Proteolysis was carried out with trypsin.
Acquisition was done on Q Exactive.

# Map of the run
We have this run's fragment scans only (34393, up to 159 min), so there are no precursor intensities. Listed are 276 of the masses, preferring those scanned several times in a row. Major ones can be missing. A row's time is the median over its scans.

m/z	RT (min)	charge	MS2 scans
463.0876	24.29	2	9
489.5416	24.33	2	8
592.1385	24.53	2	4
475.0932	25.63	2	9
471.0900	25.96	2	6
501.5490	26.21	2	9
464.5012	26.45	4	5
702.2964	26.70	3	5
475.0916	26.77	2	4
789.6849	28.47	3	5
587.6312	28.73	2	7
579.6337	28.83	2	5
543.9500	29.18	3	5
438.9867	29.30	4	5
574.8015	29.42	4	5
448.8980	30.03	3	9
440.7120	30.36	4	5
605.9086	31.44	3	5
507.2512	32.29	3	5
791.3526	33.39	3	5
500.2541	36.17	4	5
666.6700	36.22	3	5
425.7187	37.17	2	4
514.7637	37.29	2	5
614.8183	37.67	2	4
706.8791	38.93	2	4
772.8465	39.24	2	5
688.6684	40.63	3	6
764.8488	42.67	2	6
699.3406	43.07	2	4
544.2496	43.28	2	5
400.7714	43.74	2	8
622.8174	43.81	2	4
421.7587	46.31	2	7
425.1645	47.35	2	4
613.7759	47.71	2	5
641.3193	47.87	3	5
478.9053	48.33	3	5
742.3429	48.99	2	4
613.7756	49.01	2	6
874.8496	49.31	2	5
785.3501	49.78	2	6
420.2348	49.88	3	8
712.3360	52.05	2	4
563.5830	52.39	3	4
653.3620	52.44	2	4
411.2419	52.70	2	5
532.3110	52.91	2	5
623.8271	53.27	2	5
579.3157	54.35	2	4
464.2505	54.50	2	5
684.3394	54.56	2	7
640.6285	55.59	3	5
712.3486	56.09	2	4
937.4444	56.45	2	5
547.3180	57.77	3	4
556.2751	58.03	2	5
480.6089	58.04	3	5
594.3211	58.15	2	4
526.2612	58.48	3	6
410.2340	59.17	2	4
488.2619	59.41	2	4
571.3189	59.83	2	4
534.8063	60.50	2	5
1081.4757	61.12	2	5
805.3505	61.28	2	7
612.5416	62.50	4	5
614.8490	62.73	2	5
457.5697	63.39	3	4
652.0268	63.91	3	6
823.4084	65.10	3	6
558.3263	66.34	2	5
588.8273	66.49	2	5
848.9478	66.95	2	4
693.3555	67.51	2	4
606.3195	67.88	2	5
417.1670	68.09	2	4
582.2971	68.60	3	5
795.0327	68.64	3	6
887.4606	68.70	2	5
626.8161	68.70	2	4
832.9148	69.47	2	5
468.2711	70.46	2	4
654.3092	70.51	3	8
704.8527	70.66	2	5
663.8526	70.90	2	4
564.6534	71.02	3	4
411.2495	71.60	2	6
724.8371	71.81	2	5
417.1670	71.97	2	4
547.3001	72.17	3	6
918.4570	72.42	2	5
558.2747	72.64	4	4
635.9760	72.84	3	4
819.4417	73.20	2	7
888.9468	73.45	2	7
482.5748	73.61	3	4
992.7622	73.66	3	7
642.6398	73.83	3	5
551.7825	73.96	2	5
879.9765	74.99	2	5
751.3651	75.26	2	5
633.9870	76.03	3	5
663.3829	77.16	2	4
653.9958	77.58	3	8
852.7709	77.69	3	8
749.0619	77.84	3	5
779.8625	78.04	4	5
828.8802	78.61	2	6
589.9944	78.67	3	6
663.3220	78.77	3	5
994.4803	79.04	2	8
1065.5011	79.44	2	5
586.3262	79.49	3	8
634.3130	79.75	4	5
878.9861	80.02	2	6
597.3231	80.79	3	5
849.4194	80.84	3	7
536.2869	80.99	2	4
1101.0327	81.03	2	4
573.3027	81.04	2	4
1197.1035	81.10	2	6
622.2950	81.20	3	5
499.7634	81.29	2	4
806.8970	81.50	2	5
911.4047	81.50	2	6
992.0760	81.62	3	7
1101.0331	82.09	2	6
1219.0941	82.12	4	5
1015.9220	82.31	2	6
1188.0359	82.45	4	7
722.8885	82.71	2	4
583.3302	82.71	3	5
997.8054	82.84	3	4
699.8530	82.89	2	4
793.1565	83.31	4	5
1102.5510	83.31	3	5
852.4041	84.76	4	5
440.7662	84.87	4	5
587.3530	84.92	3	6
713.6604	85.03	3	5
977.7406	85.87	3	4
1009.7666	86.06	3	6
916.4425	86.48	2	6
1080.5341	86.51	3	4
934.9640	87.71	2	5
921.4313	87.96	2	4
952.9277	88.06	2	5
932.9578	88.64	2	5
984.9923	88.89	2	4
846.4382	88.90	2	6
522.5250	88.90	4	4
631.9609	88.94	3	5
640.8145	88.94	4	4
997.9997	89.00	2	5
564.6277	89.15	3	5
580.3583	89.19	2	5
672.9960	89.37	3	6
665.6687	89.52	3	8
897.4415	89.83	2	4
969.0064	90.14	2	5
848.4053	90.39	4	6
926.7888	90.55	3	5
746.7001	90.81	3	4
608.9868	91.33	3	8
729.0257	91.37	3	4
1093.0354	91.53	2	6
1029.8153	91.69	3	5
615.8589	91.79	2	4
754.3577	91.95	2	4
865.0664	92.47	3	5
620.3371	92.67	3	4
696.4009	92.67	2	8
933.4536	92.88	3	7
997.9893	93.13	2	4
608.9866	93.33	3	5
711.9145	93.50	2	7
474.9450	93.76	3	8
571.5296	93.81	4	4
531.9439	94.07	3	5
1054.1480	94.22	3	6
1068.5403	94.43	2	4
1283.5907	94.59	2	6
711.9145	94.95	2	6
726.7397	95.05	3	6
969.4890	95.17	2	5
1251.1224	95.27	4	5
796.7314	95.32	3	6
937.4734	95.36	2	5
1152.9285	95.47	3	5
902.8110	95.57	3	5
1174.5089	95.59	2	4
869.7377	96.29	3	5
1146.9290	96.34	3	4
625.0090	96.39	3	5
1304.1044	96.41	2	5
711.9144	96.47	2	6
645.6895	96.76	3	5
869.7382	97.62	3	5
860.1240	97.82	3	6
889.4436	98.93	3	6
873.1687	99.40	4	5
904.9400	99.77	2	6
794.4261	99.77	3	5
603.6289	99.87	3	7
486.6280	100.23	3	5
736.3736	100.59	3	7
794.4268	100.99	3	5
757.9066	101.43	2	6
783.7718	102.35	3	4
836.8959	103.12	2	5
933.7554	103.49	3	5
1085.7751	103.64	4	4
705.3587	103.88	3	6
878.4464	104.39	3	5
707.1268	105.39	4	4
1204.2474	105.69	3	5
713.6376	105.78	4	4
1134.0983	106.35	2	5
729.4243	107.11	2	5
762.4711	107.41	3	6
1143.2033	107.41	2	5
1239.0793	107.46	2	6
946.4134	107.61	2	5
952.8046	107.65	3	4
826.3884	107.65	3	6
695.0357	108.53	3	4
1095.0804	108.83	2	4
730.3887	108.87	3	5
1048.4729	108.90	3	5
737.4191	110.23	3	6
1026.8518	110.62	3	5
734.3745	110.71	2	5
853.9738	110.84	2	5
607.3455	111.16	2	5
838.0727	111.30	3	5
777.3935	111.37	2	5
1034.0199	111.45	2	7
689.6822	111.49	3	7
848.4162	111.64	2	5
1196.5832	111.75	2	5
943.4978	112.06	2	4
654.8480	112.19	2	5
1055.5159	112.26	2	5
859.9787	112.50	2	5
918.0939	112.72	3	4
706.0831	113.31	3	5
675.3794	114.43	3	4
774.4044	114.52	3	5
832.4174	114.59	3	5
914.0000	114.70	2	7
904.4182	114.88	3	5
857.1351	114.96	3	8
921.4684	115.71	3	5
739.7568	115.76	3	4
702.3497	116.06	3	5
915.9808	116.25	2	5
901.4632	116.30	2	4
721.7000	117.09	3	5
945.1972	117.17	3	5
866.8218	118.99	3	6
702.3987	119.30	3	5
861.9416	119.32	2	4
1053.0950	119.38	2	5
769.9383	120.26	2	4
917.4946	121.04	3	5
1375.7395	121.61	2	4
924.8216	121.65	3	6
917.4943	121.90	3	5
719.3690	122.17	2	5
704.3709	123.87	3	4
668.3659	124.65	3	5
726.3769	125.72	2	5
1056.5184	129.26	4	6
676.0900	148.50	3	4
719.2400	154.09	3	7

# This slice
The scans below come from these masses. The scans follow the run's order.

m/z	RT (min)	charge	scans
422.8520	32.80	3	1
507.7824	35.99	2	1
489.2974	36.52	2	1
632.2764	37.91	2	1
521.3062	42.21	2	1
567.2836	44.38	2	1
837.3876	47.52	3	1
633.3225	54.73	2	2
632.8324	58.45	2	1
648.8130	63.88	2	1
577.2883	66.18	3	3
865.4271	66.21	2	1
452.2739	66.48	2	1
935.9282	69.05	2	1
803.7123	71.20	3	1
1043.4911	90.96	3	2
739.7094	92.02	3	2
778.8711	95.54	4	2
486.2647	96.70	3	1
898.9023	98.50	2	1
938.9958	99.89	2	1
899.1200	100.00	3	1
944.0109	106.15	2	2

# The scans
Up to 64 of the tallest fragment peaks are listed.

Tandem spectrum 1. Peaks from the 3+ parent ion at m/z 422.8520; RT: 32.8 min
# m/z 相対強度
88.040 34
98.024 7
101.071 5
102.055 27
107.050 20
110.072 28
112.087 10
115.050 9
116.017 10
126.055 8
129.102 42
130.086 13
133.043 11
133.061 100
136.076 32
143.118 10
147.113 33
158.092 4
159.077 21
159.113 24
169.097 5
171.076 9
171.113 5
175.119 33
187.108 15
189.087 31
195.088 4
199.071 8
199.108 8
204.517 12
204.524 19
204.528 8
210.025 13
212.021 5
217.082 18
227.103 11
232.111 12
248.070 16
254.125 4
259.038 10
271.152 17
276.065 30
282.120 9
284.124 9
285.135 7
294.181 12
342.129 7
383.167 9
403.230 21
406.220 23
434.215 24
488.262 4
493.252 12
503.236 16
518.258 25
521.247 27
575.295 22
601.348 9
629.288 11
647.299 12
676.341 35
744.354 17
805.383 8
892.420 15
Assigned peaks: 147.113: y1, 294.181: y2, 488.262: y4, 575.295: y5, 676.341: y6, 805.383: y7, 892.420: y8, 276.065: b2, 129.102: y1-H2O, 130.086: y1-NH3, 88.040: a1, 248.070: a2, 282.120: internal SGH, 383.167: internal TSGH, 102.055: immonium E, 110.072: immonium H, 133.043: immonium C(cam)
Proposed peptide: DC[Carbamidomethyl]VSETSGHFK
How sure: 99%

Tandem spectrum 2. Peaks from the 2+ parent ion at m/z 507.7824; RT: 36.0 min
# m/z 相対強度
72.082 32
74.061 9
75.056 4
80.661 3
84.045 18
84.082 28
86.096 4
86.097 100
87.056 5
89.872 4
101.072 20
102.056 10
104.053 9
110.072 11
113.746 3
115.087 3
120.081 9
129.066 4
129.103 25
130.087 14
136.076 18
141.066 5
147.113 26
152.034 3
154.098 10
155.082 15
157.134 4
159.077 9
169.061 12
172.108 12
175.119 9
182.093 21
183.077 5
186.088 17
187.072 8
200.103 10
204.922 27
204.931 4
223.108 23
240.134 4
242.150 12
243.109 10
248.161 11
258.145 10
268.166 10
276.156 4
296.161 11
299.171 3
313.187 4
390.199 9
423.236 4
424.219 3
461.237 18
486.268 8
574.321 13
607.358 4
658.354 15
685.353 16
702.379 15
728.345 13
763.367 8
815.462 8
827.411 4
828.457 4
Assigned peaks: 147.113: y1, 276.156: y2, 390.199: y3, 461.237: y4, 574.321: y5, 702.379: y6, 815.462: y7, 200.103: b2, 313.187: b3, 129.103: y1-H2O, 130.087: y1-NH3, 258.145: y2-H2O, 685.353: y6-NH3, 182.093: b2-H2O, 183.077: b2-NH3, 296.161: b3-NH3, 423.236: b4-H2O, 424.219: b4-NH3, 607.358: b6-H2O, 101.072: a1, 172.108: a2, 299.171: internal LAN, 84.045: immonium E-H2O, 84.082: immonium K-NH3, 86.096: immonium L/I, 87.056: immonium N, 102.056: immonium E
Proposed peptide: QAIQLANEK
How sure: 99%

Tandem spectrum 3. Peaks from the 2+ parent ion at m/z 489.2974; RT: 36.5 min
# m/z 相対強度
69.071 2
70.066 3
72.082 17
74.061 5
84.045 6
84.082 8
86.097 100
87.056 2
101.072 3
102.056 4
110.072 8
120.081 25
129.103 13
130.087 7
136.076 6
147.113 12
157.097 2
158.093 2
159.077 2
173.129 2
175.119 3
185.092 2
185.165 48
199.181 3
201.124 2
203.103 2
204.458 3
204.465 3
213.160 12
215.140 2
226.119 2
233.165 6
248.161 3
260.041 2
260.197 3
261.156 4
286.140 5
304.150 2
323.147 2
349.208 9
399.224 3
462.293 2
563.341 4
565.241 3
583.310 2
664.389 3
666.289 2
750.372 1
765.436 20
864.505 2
Assigned peaks: 147.113: y1, 248.161: y2, 349.208: y3, 462.293: y4, 563.341: y5, 664.389: y6, 765.436: y7, 864.505: y8, 213.160: b2, 129.103: y1-H2O, 130.087: y1-NH3, 185.165: a2, 173.129: internal VT-CO, 185.092: internal TT-H2O, 201.124: internal VT, 203.103: internal TT, 215.140: internal TI, 286.140: internal TTT-H2O, 304.150: internal TTT, 72.082: immonium V, 74.061: immonium T, 84.082: immonium K-NH3, 86.097: immonium L/I
Proposed peptide: IVTTTITTK
How sure: 99%

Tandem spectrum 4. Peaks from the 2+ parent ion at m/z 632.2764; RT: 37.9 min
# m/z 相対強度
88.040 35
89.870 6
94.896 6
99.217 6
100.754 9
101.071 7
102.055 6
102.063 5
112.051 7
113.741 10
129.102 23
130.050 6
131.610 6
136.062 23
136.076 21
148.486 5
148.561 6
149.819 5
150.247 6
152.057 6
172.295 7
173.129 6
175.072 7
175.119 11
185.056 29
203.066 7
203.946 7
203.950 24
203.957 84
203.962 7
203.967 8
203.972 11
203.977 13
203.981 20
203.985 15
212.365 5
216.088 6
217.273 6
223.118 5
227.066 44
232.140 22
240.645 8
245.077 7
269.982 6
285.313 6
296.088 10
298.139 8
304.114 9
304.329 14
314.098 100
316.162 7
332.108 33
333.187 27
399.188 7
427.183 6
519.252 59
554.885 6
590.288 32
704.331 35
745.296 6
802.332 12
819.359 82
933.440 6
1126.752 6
Assigned peaks: 175.119: y1, 232.140: y2, 333.187: y3, 519.252: y5, 590.288: y6, 704.331: y7, 819.359: y8, 130.050: b1, 245.077: b2, 332.108: b3, 745.296: b7, 316.162: y3-NH3, 227.066: b2-H2O, 314.098: b3-H2O, 427.183: b4-H2O, 102.055: a1, 304.114: a3, 175.072: internal DS-CO, 185.056: internal DS-H2O, 203.066: internal DS, 88.040: immonium D
Proposed peptide: [Acetyl]-SDSLDNAGETGR
How sure: 99%

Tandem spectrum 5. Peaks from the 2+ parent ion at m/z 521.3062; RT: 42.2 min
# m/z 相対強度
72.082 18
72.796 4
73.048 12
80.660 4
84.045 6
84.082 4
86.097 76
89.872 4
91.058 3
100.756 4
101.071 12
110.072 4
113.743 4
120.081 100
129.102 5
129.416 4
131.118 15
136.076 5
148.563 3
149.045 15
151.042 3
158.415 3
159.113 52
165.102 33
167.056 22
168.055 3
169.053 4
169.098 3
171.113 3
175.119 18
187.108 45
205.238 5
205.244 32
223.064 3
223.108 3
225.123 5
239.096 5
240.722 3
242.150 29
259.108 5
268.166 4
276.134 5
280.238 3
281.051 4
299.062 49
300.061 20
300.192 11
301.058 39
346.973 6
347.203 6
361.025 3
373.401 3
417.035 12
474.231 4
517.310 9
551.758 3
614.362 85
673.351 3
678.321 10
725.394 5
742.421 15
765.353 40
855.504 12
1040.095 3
Assigned peaks: 175.119: y1, 347.203: y3, 517.310: y5, 614.362: y6, 742.421: y7, 855.504: y8, 187.108: b2, 300.192: b3, 725.394: y7-NH3, 169.098: b2-H2O, 159.113: a2, 242.150: internal AVA, 268.166: internal PAV, 72.082: immonium V, 84.045: immonium Q-NH3, 86.097: immonium L/I, 101.071: immonium Q
Proposed peptide: SVLQPAVATR
How sure: 99%

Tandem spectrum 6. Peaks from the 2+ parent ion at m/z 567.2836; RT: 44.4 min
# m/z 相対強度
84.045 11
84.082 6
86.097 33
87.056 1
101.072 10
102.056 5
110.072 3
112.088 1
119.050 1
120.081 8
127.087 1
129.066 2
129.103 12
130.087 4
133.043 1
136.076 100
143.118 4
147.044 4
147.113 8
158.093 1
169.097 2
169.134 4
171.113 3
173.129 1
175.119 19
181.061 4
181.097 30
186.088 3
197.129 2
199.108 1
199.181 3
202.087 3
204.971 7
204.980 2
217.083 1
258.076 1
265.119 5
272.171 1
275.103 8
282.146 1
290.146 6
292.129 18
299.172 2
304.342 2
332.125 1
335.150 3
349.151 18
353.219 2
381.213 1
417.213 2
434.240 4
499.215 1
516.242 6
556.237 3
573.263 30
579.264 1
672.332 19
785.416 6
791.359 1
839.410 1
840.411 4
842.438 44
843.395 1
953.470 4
Assigned peaks: 175.119: y1, 290.146: y2, 516.242: y4, 573.263: y5, 672.332: y6, 785.416: y7, 842.438: y8, 292.129: b2, 349.151: b3, 158.093: y1-NH3, 499.215: y4-NH3, 556.237: y5-NH3, 953.470: y9-NH3, 275.103: b2-NH3, 332.125: b3-NH3, 143.118: internal GL-CO, 171.113: internal GL, 186.088: internal QG, 299.172: internal QGL, 84.045: immonium E-H2O, 86.097: immonium L/I, 101.072: immonium Q, 102.056: immonium E, 112.088: immonium R-NH3, 136.076: immonium Y
Proposed peptide: YQGLVGPEDR
How sure: 99%

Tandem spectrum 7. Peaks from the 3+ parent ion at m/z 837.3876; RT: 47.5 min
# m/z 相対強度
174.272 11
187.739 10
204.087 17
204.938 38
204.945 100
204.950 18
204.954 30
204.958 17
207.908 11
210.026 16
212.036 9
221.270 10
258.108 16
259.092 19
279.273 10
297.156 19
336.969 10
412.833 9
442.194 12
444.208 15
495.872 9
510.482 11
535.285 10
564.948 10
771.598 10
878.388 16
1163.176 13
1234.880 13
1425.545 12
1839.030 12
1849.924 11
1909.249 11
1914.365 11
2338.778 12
Assigned peaks: none made
Proposed peptide: no peptide assigned

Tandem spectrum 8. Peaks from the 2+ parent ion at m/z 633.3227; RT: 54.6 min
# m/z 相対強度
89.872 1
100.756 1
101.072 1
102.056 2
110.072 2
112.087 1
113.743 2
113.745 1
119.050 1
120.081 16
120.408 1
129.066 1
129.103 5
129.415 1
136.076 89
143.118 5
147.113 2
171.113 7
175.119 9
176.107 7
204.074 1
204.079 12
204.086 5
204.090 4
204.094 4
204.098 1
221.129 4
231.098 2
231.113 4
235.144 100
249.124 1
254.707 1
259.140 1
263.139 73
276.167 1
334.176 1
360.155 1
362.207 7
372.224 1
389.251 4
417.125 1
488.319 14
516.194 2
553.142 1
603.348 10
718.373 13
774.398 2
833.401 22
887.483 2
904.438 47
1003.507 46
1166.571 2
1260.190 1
Assigned peaks: 175.119: y1, 276.167: y2, 389.251: y3, 488.319: y4, 603.348: y5, 718.373: y6, 833.401: y7, 904.438: y8, 1003.507: y9, 1166.571: y10, 263.139: b2, 362.207: b3, 259.140: y2-NH3, 372.224: y3-NH3, 235.144: a2, 143.118: internal VA-CO, 171.113: internal VA, 334.176: internal YVA, 417.125: internal ADDD, 112.087: immonium R-NH3, 136.076: immonium Y
Proposed peptide: VYVADDDVLTR
How sure: 99%

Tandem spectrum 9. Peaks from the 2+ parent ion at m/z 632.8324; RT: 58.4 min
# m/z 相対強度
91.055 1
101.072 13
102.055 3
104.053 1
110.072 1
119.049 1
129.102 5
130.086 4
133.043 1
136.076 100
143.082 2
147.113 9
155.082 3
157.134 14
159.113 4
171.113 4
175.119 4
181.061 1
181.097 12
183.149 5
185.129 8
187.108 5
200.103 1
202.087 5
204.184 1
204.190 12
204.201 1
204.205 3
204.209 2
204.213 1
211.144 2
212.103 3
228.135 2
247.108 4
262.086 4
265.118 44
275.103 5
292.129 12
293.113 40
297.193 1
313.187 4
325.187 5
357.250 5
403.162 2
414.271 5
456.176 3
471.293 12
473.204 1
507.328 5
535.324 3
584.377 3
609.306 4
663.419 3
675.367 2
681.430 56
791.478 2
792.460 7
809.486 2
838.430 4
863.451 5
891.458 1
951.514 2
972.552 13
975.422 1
Assigned peaks: 147.113: y1, 357.250: y3, 414.271: y4, 471.293: y5, 584.377: y6, 681.430: y7, 809.486: y8, 972.552: y9, 293.113: b2, 456.176: b3, 129.102: y1-H2O, 130.086: y1-NH3, 792.460: y8-NH3, 275.103: b2-H2O, 265.118: a2, 155.082: internal GP, 171.113: internal LG, 183.149: internal PL-CO, 211.144: internal PL, 212.103: internal GGP, 228.135: internal LGG, 292.129: internal YQ, 325.187: internal PLGG, 535.324: internal PLGGPI, 101.072: immonium Q, 102.055: immonium E, 136.076: immonium Y
Proposed peptide: YEYQPLGGPIK
How sure: 99%

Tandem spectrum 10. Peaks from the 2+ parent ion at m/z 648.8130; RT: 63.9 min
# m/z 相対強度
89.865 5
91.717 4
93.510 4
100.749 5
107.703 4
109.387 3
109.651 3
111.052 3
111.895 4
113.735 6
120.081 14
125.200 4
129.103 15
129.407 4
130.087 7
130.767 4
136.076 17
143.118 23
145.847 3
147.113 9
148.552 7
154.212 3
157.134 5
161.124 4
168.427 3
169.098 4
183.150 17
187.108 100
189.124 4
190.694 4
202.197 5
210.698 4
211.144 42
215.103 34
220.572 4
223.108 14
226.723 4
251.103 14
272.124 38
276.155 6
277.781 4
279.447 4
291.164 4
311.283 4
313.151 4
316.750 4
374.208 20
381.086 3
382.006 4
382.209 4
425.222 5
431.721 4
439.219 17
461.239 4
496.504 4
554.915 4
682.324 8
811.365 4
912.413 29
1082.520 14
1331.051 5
Assigned peaks: 147.113: y1, 425.222: y3, 682.324: y5, 811.365: y6, 912.413: y7, 1082.520: y9, 215.103: b2, 272.124: b3, 129.103: y1-H2O, 130.087: y1-NH3, 187.108: a2, 120.081: immonium F
Proposed peptide: DVGITEEQFMK
How sure: 99%

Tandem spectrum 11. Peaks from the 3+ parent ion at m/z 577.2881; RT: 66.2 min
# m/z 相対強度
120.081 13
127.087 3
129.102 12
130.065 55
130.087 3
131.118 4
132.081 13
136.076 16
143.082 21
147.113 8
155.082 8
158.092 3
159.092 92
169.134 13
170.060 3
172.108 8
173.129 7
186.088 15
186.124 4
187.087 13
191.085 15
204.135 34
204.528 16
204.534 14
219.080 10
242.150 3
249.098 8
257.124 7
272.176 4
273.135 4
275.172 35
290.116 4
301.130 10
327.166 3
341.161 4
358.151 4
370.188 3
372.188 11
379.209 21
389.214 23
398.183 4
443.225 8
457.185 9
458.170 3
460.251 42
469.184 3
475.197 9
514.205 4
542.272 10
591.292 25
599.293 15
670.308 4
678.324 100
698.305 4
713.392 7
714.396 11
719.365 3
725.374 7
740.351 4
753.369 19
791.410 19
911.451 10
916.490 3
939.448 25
Assigned peaks: 147.113: y1, 204.135: y2, 275.172: y3, 389.214: y4, 460.251: y5, 591.292: y6, 678.324: y7, 791.410: y8, 242.150: b2, 379.209: b3, 542.272: b4, 599.293: b5, 753.369: b7, 939.448: b8, 129.102: y1-H2O, 130.087: y1-NH3, 186.124: y2-H2O, 372.188: y4-NH3, 443.225: y5-NH3, 725.374: a7, 911.451: a8, 127.087: internal GP-CO, 155.082: internal GP, 158.092: internal AN-CO, 186.088: internal AN, 191.085: internal SM-CO, 219.080: internal SM, 257.124: internal ANA, 273.135: internal HY-CO, 290.116: internal SMA, 301.130: internal HY, 341.161: internal PGW, 358.151: internal HYG, 398.183: internal GPGW, 136.076: immonium Y, 159.092: immonium W
Proposed peptide: LQHYGPGWLSMANAGK
How sure: 99%

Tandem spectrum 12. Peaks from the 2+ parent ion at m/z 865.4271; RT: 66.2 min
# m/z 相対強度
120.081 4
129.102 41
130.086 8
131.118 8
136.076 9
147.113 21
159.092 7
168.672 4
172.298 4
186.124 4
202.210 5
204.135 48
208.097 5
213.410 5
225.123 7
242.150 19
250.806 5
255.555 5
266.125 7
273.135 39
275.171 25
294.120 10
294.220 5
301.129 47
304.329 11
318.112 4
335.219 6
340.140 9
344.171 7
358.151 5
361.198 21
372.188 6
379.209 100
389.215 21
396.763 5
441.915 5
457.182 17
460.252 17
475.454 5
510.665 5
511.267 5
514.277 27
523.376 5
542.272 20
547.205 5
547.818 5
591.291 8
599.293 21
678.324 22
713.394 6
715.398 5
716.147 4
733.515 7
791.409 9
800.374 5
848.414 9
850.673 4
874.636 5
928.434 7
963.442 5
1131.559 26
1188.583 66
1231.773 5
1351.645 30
The same neutral mass as scan 11, in a different charge state and at about the same time. Recurring here: that scan's y1, y2, y3, y4, y5, y6, y7 and y8.
Assigned peaks: 147.113: y1, 204.135: y2, 275.171: y3, 389.215: y4, 460.252: y5, 591.291: y6, 678.324: y7, 791.409: y8, 1131.559: y11, 1188.583: y12, 1351.645: y13, 242.150: b2, 379.209: b3, 542.272: b4, 599.293: b5, 129.102: y1-H2O, 130.086: y1-NH3, 186.124: y2-H2O, 372.188: y4-NH3, 800.374: y15-NH3++, 225.123: b2-NH3, 361.198: b3-H2O, 514.277: a4, 266.125: internal QH, 273.135: internal HY-CO, 301.129: internal HY, 358.151: internal HYG, 136.076: immonium Y, 159.092: immonium W
Proposed peptide: LQHYGPGWLSMANAGK
How sure: 99%

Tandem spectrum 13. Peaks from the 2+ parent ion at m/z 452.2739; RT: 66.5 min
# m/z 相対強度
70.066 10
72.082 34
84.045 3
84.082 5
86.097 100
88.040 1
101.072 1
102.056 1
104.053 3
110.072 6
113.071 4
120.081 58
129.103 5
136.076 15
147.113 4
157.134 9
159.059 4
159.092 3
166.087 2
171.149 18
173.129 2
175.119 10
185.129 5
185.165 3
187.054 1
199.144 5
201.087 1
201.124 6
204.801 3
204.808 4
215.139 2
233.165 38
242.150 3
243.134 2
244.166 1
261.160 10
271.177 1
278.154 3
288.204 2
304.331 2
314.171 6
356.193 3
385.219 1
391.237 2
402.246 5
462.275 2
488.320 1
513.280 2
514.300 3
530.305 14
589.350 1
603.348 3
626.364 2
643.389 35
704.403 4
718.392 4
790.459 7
Assigned peaks: 175.119: y1, 288.204: y2, 402.246: y3, 530.305: y4, 643.389: y5, 790.459: y6, 261.160: b2, 271.177: y2-NH3, 385.219: y3-NH3, 513.280: y4-NH3, 626.364: y5-NH3, 233.165: a2, 242.150: internal LQ, 356.193: internal LQN, 84.045: immonium Q-NH3, 86.097: immonium L/I, 101.072: immonium Q, 120.081: immonium F
Proposed peptide: LFLQNLR
How sure: 50%
Could also be: IFLQNLR 50%
I/L variants: identical fragment masses.

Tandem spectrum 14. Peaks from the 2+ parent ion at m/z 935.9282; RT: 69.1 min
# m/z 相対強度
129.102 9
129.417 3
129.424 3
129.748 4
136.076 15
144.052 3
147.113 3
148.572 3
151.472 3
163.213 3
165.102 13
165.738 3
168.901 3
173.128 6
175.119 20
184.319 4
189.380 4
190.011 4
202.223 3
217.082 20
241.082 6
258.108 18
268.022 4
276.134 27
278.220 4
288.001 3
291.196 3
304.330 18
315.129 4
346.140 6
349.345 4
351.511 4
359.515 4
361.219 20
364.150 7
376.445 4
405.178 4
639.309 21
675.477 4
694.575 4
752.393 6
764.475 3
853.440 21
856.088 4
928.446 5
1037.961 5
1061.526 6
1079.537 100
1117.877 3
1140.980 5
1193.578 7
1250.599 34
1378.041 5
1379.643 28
Assigned peaks: 175.119: y1, 361.219: y3, 639.309: y5, 752.393: y6, 853.440: y7, 1079.537: y9, 1193.578: y10, 1250.599: y11, 1379.643: y12, 217.082: b2, 364.150: b3, 1061.526: y9-H2O, 346.140: b3-H2O, 258.108: internal QE, 276.134: internal FQ, 315.129: internal QEG, 405.178: internal FQE, 136.076: immonium Y
Proposed peptide: TDFQEGNPETLYDSVR
How sure: 99%

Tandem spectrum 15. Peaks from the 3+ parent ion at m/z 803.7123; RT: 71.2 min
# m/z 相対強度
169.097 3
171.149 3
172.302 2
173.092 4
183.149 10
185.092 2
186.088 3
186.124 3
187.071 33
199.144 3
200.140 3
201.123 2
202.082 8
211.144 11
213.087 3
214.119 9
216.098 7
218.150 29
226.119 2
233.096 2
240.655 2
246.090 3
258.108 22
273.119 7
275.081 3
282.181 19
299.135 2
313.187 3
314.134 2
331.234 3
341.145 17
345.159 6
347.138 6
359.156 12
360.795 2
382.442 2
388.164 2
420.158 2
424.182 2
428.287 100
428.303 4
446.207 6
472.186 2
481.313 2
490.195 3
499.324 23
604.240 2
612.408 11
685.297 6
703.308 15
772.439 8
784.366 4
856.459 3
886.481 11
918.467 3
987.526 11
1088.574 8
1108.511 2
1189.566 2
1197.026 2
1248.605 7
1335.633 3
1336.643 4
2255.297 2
Assigned peaks: 218.150: y2, 331.234: y3, 428.287: y4, 499.324: y5, 612.408: y6, 772.439: y7, 886.481: y8, 987.526: y9, 1088.574: y10, 1248.605: y11, 1335.633: y12, 187.071: b2, 258.108: b3, 359.156: b4, 490.195: b5, 604.240: b6, 703.308: b7, 200.140: y2-H2O, 201.123: y2-NH3, 341.145: b4-H2O, 472.186: b5-H2O, 685.297: b7-H2O, 784.366: b8-H2O, 169.097: internal AP, 171.149: internal VV-CO, 173.092: internal AT, 183.149: internal PL-CO, 186.088: internal NA, 186.124: internal NV-CO, 199.144: internal VV, 202.082: internal SN, 211.144: internal PL, 214.119: internal NV, 216.098: internal TN, 233.096: internal TM, 246.090: internal MN, 273.119: internal SNA, 275.081: internal NC[Carbamidomethyl], 282.181: internal LAP, 313.187: internal NVV, 345.159: internal MNV, 347.138: internal TMN, 388.164: internal NC[Carbamidomethyl]L, 420.158: internal ASC[Carbamidomethyl]T, 446.207: internal TMNV, 1336.643: y12 13C
Proposed peptide: DAATMNVVSNASC[Carbamidomethyl]TTNC[Carbamidomethyl]LAPLAK
How sure: 99%

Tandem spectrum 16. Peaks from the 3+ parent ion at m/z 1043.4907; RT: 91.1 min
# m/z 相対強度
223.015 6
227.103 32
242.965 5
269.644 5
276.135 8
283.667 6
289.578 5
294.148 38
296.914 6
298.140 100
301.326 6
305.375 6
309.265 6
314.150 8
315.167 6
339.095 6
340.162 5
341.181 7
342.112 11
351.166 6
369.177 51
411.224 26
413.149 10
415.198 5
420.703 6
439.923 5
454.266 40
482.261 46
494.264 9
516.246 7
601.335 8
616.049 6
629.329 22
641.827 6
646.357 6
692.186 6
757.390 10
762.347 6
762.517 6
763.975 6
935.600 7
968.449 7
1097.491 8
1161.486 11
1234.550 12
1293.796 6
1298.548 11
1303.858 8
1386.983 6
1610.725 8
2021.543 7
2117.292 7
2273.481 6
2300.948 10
Assigned peaks: 294.148: y2, 494.264: y4, 1161.486: y9, 1298.548: y10, 1610.725: y14, 298.140: b3, 369.177: b4, 482.261: b5, 629.329: b6, 757.390: b7, 276.135: y2-H2O, 968.449: y8-CH4SO, 1097.491: y9-CH4SO, 1234.550: y10-CH4SO, 351.166: b4-H2O, 341.181: a4, 454.266: a5, 601.335: a6, 227.103: internal PE, 315.167: internal NSI, 411.224: internal PEAL
Proposed peptide: APEALFQPSFLGMEAAGIHETC[Carbamidomethyl]YNSIM[Oxidation]K
How sure: 90%

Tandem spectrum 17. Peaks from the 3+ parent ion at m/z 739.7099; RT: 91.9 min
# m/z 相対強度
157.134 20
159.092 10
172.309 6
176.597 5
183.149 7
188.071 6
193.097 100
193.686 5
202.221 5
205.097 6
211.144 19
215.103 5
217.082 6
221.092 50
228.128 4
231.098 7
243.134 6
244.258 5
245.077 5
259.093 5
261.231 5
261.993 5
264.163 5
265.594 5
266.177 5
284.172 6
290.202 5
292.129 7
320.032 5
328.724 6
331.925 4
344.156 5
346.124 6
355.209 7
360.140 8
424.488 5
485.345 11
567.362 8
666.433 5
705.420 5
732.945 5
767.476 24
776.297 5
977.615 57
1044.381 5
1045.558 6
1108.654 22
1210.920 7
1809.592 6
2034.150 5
Assigned peaks: none made
Proposed peptide: unidentified

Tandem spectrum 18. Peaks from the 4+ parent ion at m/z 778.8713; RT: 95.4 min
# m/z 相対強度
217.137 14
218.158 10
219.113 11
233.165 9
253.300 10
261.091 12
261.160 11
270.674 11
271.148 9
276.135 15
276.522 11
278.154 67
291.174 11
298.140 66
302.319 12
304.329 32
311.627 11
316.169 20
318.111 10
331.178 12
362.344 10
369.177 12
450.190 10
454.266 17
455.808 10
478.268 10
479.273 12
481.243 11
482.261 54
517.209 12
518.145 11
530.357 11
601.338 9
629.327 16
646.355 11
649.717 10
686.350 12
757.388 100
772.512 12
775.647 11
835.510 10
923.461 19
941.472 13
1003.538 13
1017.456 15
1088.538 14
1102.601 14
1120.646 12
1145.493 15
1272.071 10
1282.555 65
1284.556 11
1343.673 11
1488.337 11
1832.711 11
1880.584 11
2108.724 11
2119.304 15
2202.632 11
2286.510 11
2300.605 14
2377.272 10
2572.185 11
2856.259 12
Relative to scan 16, the neutral mass is about 15.99 Da lighter. Shared peaks include that scan's b3, b4, b5, b6 and b7. Moved by the same mass: scan 16's y2 to 278.154, y4 to 478.268, y9 to 1145.493, y10 to 1282.555.
Assigned peaks: 278.154: y2, 478.268: y4, 1145.493: y9, 1282.555: y10, 298.140: b3, 369.177: b4, 482.261: b5, 629.327: b6, 757.388: b7, 941.472: b9, 1088.538: b10, 923.461: b9-H2O, 454.266: a5, 601.338: a6, 233.165: internal LF-CO, 261.091: internal ME, 261.160: internal LF, 276.135: internal FQ, 318.111: internal GME, 481.243: internal IHET, 686.350: internal PEALFQ
Proposed peptide: APEALFQPSFLGMEAAGIHETC[Carbamidomethyl]YNSIMK
How sure: 90%

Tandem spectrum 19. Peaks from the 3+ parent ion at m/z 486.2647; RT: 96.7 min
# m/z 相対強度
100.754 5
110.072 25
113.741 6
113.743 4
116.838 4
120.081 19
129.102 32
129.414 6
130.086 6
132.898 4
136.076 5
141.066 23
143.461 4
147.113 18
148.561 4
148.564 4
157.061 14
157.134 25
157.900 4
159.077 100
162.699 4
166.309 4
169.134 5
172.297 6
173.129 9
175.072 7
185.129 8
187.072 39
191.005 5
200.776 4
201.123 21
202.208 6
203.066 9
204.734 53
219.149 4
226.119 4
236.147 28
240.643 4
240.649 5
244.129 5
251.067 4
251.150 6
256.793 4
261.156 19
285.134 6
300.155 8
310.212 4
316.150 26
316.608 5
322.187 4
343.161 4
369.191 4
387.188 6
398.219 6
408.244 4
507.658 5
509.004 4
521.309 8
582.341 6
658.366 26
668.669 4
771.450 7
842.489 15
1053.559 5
Assigned peaks: 147.113: y1, 261.156: y2, 521.309: y4, 658.366: y5, 771.450: y6, 842.489: y7, 187.072: b2, 300.155: b3, 387.188: b4, 129.102: y1-H2O, 130.086: y1-NH3, 244.129: y2-NH3, 159.077: a2, 157.134: internal AI-CO, 173.129: internal IS-CO, 175.072: internal SD-CO, 185.129: internal AI, 201.123: internal IS, 203.066: internal SD, 251.150: internal LH, 285.134: internal HF, 316.150: internal ISD, 322.187: internal ALH, 398.219: internal LHF, 110.072: immonium H, 120.081: immonium F
Proposed peptide: DAISDLALHFLNK
How sure: 99%

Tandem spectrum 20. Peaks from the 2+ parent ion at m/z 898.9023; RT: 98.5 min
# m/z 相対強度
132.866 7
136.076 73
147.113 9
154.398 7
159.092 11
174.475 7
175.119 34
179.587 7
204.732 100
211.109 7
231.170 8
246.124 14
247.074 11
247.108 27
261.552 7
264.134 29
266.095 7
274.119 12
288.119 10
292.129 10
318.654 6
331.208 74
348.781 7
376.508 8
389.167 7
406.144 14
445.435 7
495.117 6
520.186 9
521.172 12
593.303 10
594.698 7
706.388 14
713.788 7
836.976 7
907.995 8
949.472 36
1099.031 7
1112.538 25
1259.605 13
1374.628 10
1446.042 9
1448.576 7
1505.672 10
Assigned peaks: 175.119: y1, 331.208: y3, 593.303: y5, 706.388: y6, 949.472: y8, 1112.538: y9, 1259.605: y10, 1374.628: y11, 1505.672: y12, 292.129: b2, 274.119: b2-H2O, 406.144: b3-NH3, 520.186: b4-H2O, 521.172: b4-NH3, 1448.576: b11-H2O, 264.134: a2, 247.074: internal MD, 136.076: immonium Y
Proposed peptide: QYMDFYDQLFDGVR
How sure: 99%

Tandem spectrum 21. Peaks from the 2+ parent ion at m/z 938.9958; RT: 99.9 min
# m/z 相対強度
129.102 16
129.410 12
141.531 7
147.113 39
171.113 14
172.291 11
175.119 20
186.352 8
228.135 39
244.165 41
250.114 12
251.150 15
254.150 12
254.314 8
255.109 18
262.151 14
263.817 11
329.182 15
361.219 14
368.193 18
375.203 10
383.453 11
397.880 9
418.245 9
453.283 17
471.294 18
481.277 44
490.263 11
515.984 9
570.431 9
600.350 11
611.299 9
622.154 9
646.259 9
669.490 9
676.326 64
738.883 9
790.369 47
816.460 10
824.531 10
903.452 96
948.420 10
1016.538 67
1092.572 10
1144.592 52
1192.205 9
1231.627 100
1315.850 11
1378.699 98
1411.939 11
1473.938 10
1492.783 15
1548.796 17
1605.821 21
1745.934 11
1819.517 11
Assigned peaks: 175.119: y1, 262.151: y2, 361.219: y3, 490.263: y4, 676.326: y6, 790.369: y7, 903.452: y8, 1016.538: y9, 1144.592: y10, 1231.627: y11, 1378.699: y12, 1548.796: y14, 1605.821: y15, 329.182: b4, 254.150: b3-H2O, 368.193: b5-H2O, 481.277: b6-H2O, 244.165: a3, 171.113: internal IG, 228.135: internal LN, 375.203: internal GGLF
Proposed peptide: GTIGGLFSQILNGEEVSR
How sure: 99%

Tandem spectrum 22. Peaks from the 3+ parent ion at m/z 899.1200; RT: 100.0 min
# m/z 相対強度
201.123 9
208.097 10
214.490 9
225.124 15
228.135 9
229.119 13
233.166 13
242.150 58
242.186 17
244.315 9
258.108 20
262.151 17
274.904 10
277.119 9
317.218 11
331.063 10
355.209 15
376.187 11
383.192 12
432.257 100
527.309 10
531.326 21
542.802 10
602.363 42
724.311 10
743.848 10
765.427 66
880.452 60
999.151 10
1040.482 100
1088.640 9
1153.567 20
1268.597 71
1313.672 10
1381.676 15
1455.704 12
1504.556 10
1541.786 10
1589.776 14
Assigned peaks: 262.151: y2, 432.257: y4, 531.326: y5, 602.363: y6, 765.427: y7, 880.452: y8, 1040.482: y9, 1153.567: y10, 1268.597: y11, 1381.676: y12, 242.186: b2, 1313.672: b12, 1541.786: b14, 201.123: internal LS, 228.135: internal VQ, 229.119: internal EV, 258.108: internal QE, 277.119: internal EF, 376.187: internal FID, 383.192: internal PEGV
Proposed peptide: IKPEGVGEVQEFIDIC[Carbamidomethyl]DYAVGLSR with an M+1 precursor
How sure: 90%

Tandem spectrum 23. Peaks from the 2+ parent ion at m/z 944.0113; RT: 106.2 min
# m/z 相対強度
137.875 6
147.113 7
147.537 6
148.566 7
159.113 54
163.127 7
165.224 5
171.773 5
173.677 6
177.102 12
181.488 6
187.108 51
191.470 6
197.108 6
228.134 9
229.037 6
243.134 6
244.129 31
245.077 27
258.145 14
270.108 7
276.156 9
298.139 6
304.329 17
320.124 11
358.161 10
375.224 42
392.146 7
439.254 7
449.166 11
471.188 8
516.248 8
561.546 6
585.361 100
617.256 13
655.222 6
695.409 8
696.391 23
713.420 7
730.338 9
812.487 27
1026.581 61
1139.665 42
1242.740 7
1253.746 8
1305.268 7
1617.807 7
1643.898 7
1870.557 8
Assigned peaks: 147.113: y1, 276.156: y2, 375.224: y3, 585.361: y5, 713.420: y6, 812.487: y7, 1026.581: y9, 1139.665: y10, 1643.898: y14, 187.108: b2, 244.129: b3, 258.145: y2-H2O, 695.409: y6-H2O, 696.391: y6-NH3, 617.256: b6-H2O, 730.338: b7-H2O, 159.113: a2, 228.134: internal VQ, 243.134: internal EL, 245.077: internal DE, 320.124: internal GFD, 358.161: internal DEL, 392.146: internal FDE, 439.254: internal PIVE, 449.166: internal GFDE
Proposed peptide: SVGFDELLDVVQPIVEK
How sure: 99%

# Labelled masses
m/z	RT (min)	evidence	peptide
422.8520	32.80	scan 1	DC[Carbamidomethyl]VSETSGHFK
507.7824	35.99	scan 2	QAIQLANEK
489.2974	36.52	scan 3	IVTTTITTK
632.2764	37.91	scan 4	[Acetyl]-SDSLDNAGETGR
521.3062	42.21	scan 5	SVLQPAVATR
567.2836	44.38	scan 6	YQGLVGPEDR
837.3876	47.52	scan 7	no label
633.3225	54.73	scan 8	VYVADDDVLTR
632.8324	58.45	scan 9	YEYQPLGGPIK
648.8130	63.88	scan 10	DVGITEEQFMK
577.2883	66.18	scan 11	LQHYGPGWLSMANAGK
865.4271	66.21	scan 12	LQHYGPGWLSMANAGK
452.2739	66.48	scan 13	LFLQNLR (I or L uncertain)
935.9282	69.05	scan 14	TDFQEGNPETLYDSVR
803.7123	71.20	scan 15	DAATMNVVSNASC[Carbamidomethyl]TTNC[Carbamidomethyl]LAPLAK
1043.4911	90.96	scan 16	APEALFQPSFLGMEAAGIHETC[Carbamidomethyl]YNSIM[Oxidation]K
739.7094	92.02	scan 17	no label
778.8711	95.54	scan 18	APEALFQPSFLGMEAAGIHETC[Carbamidomethyl]YNSIMK
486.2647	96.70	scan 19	DAISDLALHFLNK
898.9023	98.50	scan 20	QYMDFYDQLFDGVR
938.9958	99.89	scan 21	GTIGGLFSQILNGEEVSR
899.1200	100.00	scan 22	IKPEGVGEVQEFIDIC[Carbamidomethyl]DYAVGLSR with an M+1 precursor
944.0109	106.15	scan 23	SVGFDELLDVVQPIVEK